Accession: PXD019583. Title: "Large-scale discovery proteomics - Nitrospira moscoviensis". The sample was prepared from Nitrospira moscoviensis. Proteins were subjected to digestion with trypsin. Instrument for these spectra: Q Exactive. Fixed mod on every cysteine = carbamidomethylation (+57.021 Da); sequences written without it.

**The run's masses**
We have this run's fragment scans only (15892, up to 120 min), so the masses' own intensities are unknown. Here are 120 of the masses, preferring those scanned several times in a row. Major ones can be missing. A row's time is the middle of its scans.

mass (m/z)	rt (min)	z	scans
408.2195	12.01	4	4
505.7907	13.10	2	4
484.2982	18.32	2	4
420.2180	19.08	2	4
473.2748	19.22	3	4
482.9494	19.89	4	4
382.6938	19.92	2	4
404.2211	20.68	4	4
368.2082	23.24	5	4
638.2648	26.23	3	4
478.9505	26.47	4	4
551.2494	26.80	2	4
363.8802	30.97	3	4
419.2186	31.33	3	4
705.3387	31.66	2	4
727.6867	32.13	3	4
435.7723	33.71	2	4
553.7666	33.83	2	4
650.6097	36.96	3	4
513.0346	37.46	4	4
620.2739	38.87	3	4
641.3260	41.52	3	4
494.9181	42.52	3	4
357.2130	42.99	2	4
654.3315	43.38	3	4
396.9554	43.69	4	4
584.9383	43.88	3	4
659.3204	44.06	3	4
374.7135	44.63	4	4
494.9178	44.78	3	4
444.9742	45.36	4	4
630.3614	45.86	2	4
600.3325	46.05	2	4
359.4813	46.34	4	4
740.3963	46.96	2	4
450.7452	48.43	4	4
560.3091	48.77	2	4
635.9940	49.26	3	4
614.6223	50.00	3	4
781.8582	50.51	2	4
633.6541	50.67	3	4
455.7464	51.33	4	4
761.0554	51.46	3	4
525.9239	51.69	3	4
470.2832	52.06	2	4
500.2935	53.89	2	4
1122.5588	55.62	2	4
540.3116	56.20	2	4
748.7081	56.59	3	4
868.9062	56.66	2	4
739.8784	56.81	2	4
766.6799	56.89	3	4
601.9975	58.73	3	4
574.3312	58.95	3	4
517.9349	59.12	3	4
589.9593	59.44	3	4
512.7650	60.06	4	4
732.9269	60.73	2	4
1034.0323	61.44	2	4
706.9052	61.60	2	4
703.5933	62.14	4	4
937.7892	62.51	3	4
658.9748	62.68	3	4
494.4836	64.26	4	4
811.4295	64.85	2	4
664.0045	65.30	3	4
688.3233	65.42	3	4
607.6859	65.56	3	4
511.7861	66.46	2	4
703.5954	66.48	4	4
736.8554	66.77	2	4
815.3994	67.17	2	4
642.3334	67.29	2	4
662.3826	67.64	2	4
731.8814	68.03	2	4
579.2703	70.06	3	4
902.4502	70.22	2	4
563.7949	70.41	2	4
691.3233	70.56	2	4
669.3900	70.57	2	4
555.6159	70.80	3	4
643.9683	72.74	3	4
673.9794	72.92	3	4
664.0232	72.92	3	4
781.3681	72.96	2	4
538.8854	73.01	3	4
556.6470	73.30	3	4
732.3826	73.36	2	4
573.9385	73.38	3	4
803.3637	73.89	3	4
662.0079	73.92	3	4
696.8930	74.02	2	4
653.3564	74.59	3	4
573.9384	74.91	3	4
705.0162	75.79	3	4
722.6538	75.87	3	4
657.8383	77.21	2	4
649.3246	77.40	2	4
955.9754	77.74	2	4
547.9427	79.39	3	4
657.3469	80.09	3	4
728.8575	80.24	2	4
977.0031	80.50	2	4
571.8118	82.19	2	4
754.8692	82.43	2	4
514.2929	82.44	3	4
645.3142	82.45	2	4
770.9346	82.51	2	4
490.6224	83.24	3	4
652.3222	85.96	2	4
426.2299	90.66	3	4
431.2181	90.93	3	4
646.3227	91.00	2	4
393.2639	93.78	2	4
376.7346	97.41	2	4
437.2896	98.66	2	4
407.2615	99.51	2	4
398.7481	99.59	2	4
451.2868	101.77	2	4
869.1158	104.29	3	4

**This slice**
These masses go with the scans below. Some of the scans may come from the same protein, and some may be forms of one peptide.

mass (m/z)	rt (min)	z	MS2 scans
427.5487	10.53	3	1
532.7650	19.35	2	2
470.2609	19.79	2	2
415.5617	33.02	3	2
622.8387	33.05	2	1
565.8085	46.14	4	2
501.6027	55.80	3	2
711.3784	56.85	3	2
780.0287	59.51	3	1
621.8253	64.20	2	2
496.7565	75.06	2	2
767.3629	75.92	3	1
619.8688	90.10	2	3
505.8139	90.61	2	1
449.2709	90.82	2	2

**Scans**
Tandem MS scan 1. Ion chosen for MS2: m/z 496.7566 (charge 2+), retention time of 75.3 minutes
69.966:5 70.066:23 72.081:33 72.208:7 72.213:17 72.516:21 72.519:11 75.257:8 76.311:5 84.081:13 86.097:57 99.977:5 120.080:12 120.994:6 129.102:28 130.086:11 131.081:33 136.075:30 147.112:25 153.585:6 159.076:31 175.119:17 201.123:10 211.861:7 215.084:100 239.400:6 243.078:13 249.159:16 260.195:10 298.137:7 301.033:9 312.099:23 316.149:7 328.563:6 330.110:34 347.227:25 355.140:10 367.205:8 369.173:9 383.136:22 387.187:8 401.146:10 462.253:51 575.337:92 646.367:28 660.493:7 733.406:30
Best hit: CVSALDSLK
Conf.: 0.99
Alternatives: n/a
From: Chaperonin GroEL (groEL, A0A0K2G9S5)
Explained peaks: V immonium 72.081, K-NH3 immonium 84.081, L/I immonium 86.097, y1-H2O+ 129.102, y1-NH3+ 130.086, y1+ 147.112, y2+ 260.195, int. LDS-H2O 298.137, int. LDS 316.149, y3+ 347.227, y7++ 367.205, int. SALD 387.187, y4+ 462.253, y5+ 575.337, y6+ 646.367, y7+ 733.406

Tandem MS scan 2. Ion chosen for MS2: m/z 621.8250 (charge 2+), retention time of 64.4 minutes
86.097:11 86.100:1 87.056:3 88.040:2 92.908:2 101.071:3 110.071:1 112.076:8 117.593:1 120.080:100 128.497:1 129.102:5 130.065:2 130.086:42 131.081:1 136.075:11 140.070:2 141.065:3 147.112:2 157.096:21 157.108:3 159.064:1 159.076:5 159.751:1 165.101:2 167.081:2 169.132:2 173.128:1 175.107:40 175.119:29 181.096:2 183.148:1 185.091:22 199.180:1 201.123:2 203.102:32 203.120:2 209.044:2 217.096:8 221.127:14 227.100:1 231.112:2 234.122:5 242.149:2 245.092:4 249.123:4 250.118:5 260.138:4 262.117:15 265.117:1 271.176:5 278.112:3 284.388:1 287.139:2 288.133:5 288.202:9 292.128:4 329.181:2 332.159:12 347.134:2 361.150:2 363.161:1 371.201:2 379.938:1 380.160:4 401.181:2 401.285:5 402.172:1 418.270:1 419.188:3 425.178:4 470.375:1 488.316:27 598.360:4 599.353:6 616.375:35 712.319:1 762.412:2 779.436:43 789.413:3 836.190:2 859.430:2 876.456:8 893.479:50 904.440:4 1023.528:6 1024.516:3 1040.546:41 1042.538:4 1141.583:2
Best hit: TTFNYQSLIR
Conf.: 0.99
Alternatives: n/a
From: Adenine phosphoribosyltransferase (apt, A0A0K2G9E4)
Explained peaks: L/I immonium 86.097, N immonium 87.056, Q immonium 101.071, F immonium 120.080, Y immonium 136.075, y1-H2O+ 157.108, int. SL-CO 173.128, a2+ 175.107, y1+ 175.119, b2-H2O+ 185.091, int. SL 201.123, b2+ 203.102, int. TF-CO 221.127, int. TF-H2O 231.112, int. FN-CO 234.122, int. TF 249.123, int. NY-CO 250.118, int. FN 262.117, y2-NH3+ 271.176, int. NY 278.112, y2+ 288.202, int. YQ 292.128, int. QSL 329.181, b3-H2O+ 332.159, y3+ 401.285, int. FNY 425.178, y4+ 488.316, y5-H2O+ 598.360, y5-NH3+ 599.353, y5+ 616.375, y6-NH3+ 762.412, y6+ 779.436, y7-NH3+ 876.456, y7+ 893.479, y8-NH3+ 1023.528, y8+ 1040.546

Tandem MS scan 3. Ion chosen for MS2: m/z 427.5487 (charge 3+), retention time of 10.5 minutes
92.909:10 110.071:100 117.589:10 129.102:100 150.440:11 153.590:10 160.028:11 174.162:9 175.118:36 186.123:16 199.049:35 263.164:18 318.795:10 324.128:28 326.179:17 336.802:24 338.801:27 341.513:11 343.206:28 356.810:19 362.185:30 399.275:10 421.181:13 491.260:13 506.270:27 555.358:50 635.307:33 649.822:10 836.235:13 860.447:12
Best hit: HEGPPKEYPAR
Conf.: 0.99
Alternatives: n/a
From: Putative Cytochrome c (NITMOv2_0738, A0A0K2G8I9)
Explained peaks: H immonium 110.071, y1+ 175.118, b3+ 324.128, y3-NH3+ 326.179, y3+ 343.206, b4+ 421.181, y4+ 506.270, y5+ 635.307, y7+ 860.447

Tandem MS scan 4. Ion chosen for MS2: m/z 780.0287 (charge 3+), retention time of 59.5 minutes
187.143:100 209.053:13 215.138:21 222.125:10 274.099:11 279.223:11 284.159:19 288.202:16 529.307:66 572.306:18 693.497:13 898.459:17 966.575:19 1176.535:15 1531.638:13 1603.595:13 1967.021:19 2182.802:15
Best hit: TLSADYTDSCGHLM(+15.99)QIPIGSR
Conf.: 0.60
Alternatives: n/a
From: Peptidase C14 caspase domain-containing protein (NITMOv2_3684, A0A0K2GGK9), if the peptide is right
Explained peaks: a2+ 187.143, b2+ 215.138, b3-H2O+ 284.159, y5+ 529.307, y9-CH4SO+ 966.575

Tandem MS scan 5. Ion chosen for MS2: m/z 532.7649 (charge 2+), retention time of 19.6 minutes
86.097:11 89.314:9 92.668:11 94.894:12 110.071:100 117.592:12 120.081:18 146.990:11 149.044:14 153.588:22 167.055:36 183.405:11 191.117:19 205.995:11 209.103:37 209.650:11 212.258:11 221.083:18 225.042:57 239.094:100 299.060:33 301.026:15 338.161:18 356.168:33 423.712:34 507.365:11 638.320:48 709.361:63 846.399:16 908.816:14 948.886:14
Best hit: AFHATQSFR
Conf.: 0.90
Alternatives: n/a
From: Orotate phosphoribosyltransferase (pyrE, A0A0K2G6V4)
Explained peaks: H immonium 110.071, F immonium 120.081, a2+ 191.117, int. HA 209.103, b3-H2O+ 338.161, b3+ 356.168, y7++ 423.712, y5+ 638.320, y6+ 709.361

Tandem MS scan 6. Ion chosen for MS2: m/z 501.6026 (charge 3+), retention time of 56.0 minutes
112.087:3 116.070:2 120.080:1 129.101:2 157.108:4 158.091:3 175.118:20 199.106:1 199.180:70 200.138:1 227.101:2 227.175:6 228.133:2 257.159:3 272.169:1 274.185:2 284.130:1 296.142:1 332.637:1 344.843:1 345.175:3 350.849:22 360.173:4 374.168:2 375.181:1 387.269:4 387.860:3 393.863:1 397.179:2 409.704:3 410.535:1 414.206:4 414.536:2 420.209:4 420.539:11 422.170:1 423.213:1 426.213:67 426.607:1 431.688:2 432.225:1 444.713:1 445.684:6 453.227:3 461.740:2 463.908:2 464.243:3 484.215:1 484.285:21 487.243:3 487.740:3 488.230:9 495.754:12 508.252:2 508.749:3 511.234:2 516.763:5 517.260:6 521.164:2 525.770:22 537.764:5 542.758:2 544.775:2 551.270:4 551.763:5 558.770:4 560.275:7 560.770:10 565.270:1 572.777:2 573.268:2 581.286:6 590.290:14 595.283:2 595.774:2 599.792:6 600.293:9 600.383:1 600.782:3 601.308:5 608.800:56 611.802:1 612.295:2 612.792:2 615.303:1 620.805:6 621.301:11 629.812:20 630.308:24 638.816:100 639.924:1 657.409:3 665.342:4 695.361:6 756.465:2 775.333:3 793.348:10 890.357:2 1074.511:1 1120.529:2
Best hit: no peptide assigned

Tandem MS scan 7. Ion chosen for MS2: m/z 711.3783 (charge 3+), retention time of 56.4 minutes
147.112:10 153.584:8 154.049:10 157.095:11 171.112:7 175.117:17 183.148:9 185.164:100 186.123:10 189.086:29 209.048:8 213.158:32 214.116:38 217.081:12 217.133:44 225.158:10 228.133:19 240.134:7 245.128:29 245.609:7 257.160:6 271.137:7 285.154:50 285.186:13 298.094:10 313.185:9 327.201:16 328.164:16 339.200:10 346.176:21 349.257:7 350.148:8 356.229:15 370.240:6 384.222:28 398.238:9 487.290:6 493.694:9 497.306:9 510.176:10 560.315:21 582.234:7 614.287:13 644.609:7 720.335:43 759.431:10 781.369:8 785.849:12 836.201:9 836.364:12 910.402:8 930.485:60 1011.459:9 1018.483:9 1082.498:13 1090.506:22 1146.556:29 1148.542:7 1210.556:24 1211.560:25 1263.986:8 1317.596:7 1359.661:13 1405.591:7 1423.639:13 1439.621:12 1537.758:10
Best hit: IVGGVAVINVGAATETEM(+15.99)KEK
Conf.: 0.90
Alternatives: n/a
From: Chaperonin GroEL (groEL, A0A0K2G9S5)
Explained peaks: y1+ 147.112, a2+ 185.164, b2+ 213.158, int. VGG 214.116, int. GVA 228.133, int. NVG 271.137, int. GGVA 285.154, int. VGGV 313.185, b4+ 327.201, int. INVG 384.222, int. AVIN 398.238, b6+ 497.306, y6+ 781.369, y8+ 1011.459, y9+ 1082.498, y11-CH4SO+ 1146.556, y11+ 1210.556, y11+ isotope 1211.560, y13-CH4SO+ 1359.661

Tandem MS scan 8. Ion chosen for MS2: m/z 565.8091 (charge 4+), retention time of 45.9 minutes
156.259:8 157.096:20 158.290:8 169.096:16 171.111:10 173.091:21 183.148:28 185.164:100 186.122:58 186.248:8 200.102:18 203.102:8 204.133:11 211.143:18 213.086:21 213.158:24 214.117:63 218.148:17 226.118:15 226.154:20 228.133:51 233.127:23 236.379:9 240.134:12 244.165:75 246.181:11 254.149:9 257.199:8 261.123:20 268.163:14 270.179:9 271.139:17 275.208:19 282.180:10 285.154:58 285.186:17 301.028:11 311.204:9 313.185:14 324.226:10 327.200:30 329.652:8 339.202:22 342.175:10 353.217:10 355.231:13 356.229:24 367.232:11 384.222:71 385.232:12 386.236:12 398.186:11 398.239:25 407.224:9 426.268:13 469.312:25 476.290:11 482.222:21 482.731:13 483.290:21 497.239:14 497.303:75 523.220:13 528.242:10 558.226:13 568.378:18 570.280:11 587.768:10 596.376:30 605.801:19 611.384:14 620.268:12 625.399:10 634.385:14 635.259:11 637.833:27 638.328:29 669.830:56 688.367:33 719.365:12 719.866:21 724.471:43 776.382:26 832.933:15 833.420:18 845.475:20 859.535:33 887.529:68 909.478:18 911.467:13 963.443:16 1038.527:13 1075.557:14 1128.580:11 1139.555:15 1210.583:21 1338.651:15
Against scan 7, the neutral mass is about 128.09 Da heavier. Recurring here: scan 7's b2+, b4+ and b6+. Shifted by that mass: that scan's y1+ to 275.208 (y2+ here), y6+ to 909.478 (y7+ here), y8+ to 1139.555 (y9+ here), y9+ to 1210.583 (y10+ here), y11+ to 1338.651 (y12+ here).
Best hit: IVGGVAVINVGAATETEM(+15.99)KEKK
Conf.: 0.99
Alternatives: n/a
From: Chaperonin GroEL (groEL, A0A0K2G9S5)
Explained peaks: a2+ 185.164, int. GAA 200.102, b2+ 213.158, int. VGG 214.117, int. GVA 228.133, b3+ 270.179, int. NVG 271.139, y2+ 275.208, int. GGVA 285.154, int. VGGV 313.185, b4+ 327.200, int. NVGA 342.175, int. INVG 384.222, y3-H2O+ 386.236, int. AVIN 398.239, b5+ 426.268, a6+ 469.312, b6+ 497.303, a7+ 568.378, y9++ 570.280, b7+ 596.376, y10++ 605.801, y12-CH4SO++ 637.833, y12++ 669.830, y13++ 719.365, y13++ isotope 719.866, y14++ 776.382, y15++ 832.933, y7+ 909.478, y8+ 1038.527, y9-CH4SO+ 1075.557, y9+ 1139.555, y10+ 1210.583, y12+ 1338.651
Probably mixed in: RIEIVLYPK (2+), giving y2+ 244.165, y3+ 407.224, b5+ 611.384, b6+ 724.471, b7+ 887.529

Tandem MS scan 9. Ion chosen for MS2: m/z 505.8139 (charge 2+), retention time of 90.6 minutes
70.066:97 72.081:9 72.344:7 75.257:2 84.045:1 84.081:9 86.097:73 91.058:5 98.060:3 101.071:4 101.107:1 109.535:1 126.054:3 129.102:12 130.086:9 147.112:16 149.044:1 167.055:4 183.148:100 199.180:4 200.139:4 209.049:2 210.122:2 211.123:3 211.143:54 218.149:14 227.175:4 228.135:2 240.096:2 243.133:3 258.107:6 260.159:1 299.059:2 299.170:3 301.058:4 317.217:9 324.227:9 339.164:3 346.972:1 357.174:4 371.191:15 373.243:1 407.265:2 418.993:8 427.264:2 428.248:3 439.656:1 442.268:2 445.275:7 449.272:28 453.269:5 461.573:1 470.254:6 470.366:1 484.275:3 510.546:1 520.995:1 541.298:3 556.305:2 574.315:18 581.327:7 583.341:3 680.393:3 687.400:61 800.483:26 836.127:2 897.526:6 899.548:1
Best hit: LPILEQVAK
Conf.: 0.99
Alternatives: n/a
From: Chaperonin GroEL (groEL, A0A0K2G9S5)
Explained peaks: P immonium 70.066, V immonium 72.081, E-H2O immonium 84.045, K-NH3 immonium 84.081, L/I immonium 86.097, Q immonium 101.071, K immonium 101.107, y1-H2O+ 129.102, y1-NH3+ 130.086, y1+ 147.112, a2+ 183.148, int. IL-CO 199.180, y2-H2O+ 200.139, b2+ 211.143, y2+ 218.149, int. IL 227.175, int. QV 228.135, int. EQ-H2O 240.096, int. LE 243.133, int. EQ 258.107, int. QVA 299.170, y3+ 317.217, b3+ 324.227, int. EQV-H2O 339.164, int. EQV 357.174, int. LEQ 371.191, y4-H2O+ 427.264, y4-NH3+ 428.248, y4+ 445.275, y8++ 449.272, int. PILE 453.269, int. ILEQ 484.275, y5-H2O+ 556.305, y5+ 574.315, int. PILEQ 581.327, int. PILEQV 680.393, y6+ 687.400, y7+ 800.483

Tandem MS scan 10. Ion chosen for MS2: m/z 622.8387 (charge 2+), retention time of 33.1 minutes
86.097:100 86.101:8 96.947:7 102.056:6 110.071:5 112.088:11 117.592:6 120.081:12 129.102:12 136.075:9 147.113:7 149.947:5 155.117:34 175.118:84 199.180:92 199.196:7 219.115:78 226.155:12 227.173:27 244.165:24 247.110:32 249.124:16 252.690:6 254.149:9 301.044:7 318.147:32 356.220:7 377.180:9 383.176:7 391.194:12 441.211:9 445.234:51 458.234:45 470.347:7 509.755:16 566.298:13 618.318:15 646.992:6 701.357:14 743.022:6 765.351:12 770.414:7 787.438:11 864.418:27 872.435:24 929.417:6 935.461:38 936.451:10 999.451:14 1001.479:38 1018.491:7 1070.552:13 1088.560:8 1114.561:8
Best hit: LIEGAFRPGER
Conf.: 0.99
Alternatives: n/a
From: Orotate phosphoribosyltransferase (pyrE, A0A0K2G6V4)
Explained peaks: L/I immonium 86.097, E immonium 102.056, R-NH3 immonium 112.088, F immonium 120.081, y1+ 175.118, a2+ 199.180, b2+ 227.173, b3+ 356.220, y4-NH3+ 441.211, y8++ 445.234, y4+ 458.234, y9++ 509.755, y10++ 566.298, b7-NH3+ 770.414, b7+ 787.438, y8-NH3+ 872.435, y9-NH3+ 1001.479, y9+ 1018.491, b10+ 1070.552, y10-NH3+ 1114.561

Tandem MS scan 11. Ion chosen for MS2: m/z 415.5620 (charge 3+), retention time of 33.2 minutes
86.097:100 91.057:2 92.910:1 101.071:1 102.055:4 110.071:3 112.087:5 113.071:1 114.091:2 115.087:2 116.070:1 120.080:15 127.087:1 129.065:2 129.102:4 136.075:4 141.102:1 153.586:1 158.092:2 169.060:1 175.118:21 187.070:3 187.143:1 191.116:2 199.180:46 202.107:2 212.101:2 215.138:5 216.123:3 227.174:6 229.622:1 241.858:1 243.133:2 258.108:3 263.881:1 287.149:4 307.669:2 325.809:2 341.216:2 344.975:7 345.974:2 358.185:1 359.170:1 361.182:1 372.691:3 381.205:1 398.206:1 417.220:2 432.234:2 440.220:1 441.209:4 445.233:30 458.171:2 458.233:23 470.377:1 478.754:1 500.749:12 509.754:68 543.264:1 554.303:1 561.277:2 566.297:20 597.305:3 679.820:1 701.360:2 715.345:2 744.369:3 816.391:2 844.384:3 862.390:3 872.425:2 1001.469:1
The same neutral mass as scan 10, in a different charge state and at about the same time. The peaks in common include scan 10's b2+, y1+, y4+, y8++, y9++ and y10++.
Best hit: LIEGAFRPGER
Conf.: 0.99
Alternatives: n/a
From: Orotate phosphoribosyltransferase (pyrE, A0A0K2G6V4)
Explained peaks: L/I immonium 86.097, int. GA-CO 101.071, E immonium 102.055, R-NH3 immonium 112.087, F immonium 120.080, int. GA 129.065, y1-NH3+ 158.092, int. EG-H2O 169.060, y1+ 175.118, int. EG 187.070, a2+ 199.180, int. IE-CO 215.138, b2+ 227.174, y4++ 229.622, int. IE 243.133, int. EGA 258.108, y5++ 307.669, y3+ 361.182, y6-NH3++ 372.691, y6++ 381.205, int. GAFR 432.234, y4-H2O+ 440.220, y4-NH3+ 441.209, y8++ 445.233, y4+ 458.233, y9-H2O++ 500.749, y9++ 509.754, y10++ 566.297, y5-NH3+ 597.305, y6-NH3+ 744.369, y8-NH3+ 872.425, y9-NH3+ 1001.469

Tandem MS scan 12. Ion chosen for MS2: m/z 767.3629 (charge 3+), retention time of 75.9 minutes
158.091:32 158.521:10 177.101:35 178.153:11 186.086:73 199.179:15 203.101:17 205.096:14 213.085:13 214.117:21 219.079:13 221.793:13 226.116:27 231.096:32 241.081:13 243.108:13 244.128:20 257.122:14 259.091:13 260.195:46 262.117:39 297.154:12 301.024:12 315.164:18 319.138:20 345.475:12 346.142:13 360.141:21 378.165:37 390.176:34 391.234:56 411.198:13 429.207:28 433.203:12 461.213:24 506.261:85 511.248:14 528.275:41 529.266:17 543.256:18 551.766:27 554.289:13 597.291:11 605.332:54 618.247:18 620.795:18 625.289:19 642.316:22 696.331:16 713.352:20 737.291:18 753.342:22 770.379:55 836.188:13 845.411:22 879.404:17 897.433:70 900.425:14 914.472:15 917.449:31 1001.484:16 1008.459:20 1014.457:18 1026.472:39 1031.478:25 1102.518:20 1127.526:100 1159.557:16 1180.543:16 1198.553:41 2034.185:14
Best hit: ADKNVNAGFNAATEEYVDMIK
Conf.: 0.99
Alternatives: n/a
From: Chaperonin GroEL (groEL, A0A0K2G9S5)
Explained peaks: int. NA-CO 158.091, int. GF-CO 177.101, int. NA 186.086, int. TE-CO 203.101, int. GF 205.096, int. TE-H2O 213.085, int. NV 214.117, int. TE 231.096, int. EE-H2O 241.081, int. NAG 243.108, int. DK 244.128, int. NAA 257.122, int. EE 259.091, y2+ 260.195, int. FN 262.117, b3-H2O+ 297.154, b3+ 315.164, int. GFN 319.138, int. VDM 346.142, int. TEE 360.141, int. YVD 378.165, int. NAGF 390.176, y3+ 391.234, b4-H2O+ 411.198, b4+ 429.207, y4+ 506.261, b5-NH3+ 511.248, b5+ 528.275, b11-NH3++ 543.256, b11++ 551.766, y5+ 605.332, b6-NH3+ 625.289, b6+ 642.316, b7-NH3+ 696.331, b7+ 713.352, b8-NH3+ 753.342, b8+ 770.379, y7+ 897.433, b9-NH3+ 900.425, b9+ 917.449, y8-H2O+ 1008.459, b10-NH3+ 1014.457, y8+ 1026.472, b10+ 1031.478, b11+ 1102.518, y9+ 1127.526, y10-H2O+ 1180.543, y10+ 1198.553

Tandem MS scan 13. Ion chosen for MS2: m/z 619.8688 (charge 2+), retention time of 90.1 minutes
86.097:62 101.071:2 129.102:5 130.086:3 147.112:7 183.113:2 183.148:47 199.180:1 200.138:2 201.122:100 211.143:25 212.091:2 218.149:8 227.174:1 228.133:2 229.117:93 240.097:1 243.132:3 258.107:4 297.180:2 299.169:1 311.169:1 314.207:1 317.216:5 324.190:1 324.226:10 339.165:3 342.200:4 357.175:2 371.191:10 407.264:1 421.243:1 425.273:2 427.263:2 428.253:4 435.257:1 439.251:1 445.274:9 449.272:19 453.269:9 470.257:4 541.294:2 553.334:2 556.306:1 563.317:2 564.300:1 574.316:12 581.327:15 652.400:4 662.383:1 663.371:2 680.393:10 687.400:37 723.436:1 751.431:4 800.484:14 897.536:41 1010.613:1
Against scan 9, the neutral mass is about 228.11 Da heavier. The peaks in common include that scan's y1+, y2+, y3+, y4+, y5+, y6+, y7+ and y8++. Shifted by that mass: scan 9's b2+ to 439.251 (b4+ here).
Best hit: DLLPILEQVAK
Conf.: 0.99
Alternatives: n/a
From: Chaperonin GroEL (groEL, A0A0K2G9S5)
Explained peaks: L/I immonium 86.097, Q immonium 101.071, y1-H2O+ 129.102, y1-NH3+ 130.086, y1+ 147.112, int. LP-CO 183.148, int. LL-CO 199.180, y2-H2O+ 200.138, a2+ 201.122, int. LP 211.143, y2+ 218.149, int. LL 227.174, int. QV 228.133, b2+ 229.117, int. EQ-H2O 240.097, int. LE 243.132, int. EQ 258.107, int. QVA 299.169, a3+ 314.207, y3+ 317.216, b3-H2O+ 324.190, int. LLP 324.226, int. EQV-H2O 339.165, b3+ 342.200, int. EQV 357.175, int. LEQ 371.191, b4-H2O+ 421.243, y4-H2O+ 427.263, y4-NH3+ 428.253, b4+ 439.251, y4+ 445.274, y8++ 449.272, int. PILE 453.269, int. LEQV 470.257, y5-H2O+ 556.306, y5+ 574.316, int. PILEQ 581.327, int. PILEQV 680.393, y6+ 687.400, y7+ 800.484, y8+ 897.536, y9+ 1010.613

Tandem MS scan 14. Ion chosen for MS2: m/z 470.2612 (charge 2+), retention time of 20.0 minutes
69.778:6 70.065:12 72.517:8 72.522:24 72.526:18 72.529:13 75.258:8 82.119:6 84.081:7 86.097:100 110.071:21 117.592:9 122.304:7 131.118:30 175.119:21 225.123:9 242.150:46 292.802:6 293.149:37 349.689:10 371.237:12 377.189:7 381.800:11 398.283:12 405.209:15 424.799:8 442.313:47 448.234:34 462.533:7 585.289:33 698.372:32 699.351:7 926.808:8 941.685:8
Best hit: LQLHAMAR
Conf.: 0.99
Alternatives: n/a
From: Peptidase C14 caspase domain-containing protein (NITMOv2_3684, A0A0K2GGK9)
Explained peaks: L/I immonium 86.097, H immonium 110.071, y1+ 175.119, b2-NH3+ 225.123, b2+ 242.150, y5++ 293.149, y6++ 349.689, y3+ 377.189, y7-NH3++ 405.209, y4+ 448.234, y5+ 585.289, y6+ 698.372

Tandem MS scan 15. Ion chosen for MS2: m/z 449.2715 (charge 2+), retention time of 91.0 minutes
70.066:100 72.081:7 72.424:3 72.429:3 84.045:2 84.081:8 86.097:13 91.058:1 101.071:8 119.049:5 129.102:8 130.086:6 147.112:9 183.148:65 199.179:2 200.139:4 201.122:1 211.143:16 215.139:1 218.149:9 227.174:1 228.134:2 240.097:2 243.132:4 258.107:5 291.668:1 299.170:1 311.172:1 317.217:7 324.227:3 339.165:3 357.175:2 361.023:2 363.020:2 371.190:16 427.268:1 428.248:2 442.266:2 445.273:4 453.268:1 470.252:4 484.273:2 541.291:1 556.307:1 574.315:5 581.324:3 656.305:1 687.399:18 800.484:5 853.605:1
Compared with scan 9, the neutral mass is about 113.08 Da lighter. The peaks in common include scan 9's y1+, y2+, y3+, y4+, y5+, y6+ and y7+. Shifted by that mass: scan 9's b3+ to 211.143 (b2+ here).
Best hit: PILEQVAK
Conf.: 0.99
Alternatives: n/a
From: Chaperonin GroEL (groEL, A0A0K2G9S5)
Explained peaks: P immonium 70.066, V immonium 72.081, E-H2O immonium 84.045, K-NH3 immonium 84.081, L/I immonium 86.097, Q immonium 101.071, y1-H2O+ 129.102, y1-NH3+ 130.086, y1+ 147.112, a2+ 183.148, int. IL-CO 199.179, y2-H2O+ 200.139, y2-NH3+ 201.122, b2+ 211.143, int. LE-CO 215.139, y2+ 218.149, int. IL 227.174, int. QV 228.134, int. EQ-H2O 240.097, int. LE 243.132, int. EQ 258.107, int. QVA 299.170, y3+ 317.217, b3+ 324.227, int. EQV-H2O 339.165, int. EQV 357.175, int. LEQ 371.190, y4-NH3+ 428.248, y4+ 445.273, b4+ 453.268, int. ILEQ 484.273, y5-H2O+ 556.307, y5+ 574.315, b5+ 581.324, y6+ 687.399, y7+ 800.484

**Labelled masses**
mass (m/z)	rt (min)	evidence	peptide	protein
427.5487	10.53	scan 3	HEGPPKEYPAR	Putative Cytochrome c (A0A0K2G8I9)
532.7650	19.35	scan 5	AFHATQSFR	pyrE
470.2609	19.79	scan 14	LQLHAMAR	Peptidase C14 caspase domain-containing protein (A0A0K2GGK9)
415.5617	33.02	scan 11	LIEGAFRPGER	pyrE
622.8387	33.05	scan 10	LIEGAFRPGER	pyrE
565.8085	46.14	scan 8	IVGGVAVINVGAATETEM(+15.99)KEKK	groEL
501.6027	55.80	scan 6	not assigned	-
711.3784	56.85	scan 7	IVGGVAVINVGAATETEM(+15.99)KEK	groEL
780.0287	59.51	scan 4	TLSADYTDSCGHLM(+15.99)QIPIGSR (uncertain)	Peptidase C14 caspase domain-containing protein (A0A0K2GGK9), if the peptide is right
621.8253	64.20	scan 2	TTFNYQSLIR	apt
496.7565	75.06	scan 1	CVSALDSLK	groEL
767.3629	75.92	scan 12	ADKNVNAGFNAATEEYVDMIK	groEL
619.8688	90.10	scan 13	DLLPILEQVAK	groEL
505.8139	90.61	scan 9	LPILEQVAK	groEL
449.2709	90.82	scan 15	PILEQVAK	groEL

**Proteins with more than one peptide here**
- Scans 1, 7, 8, 9, 12, 13 and 15: 7 peptides of Chaperonin GroEL (groEL, A0A0K2G9S5). These scans cover residues 231-241, 371-392, 421-429 and 469-489 of its 545 residues.
- Scans 5, 10 and 11: 2 peptides of Orotate phosphoribosyltransferase (pyrE, A0A0K2G6V4). These scans cover residues 8-16 and 110-120 of its 190 residues.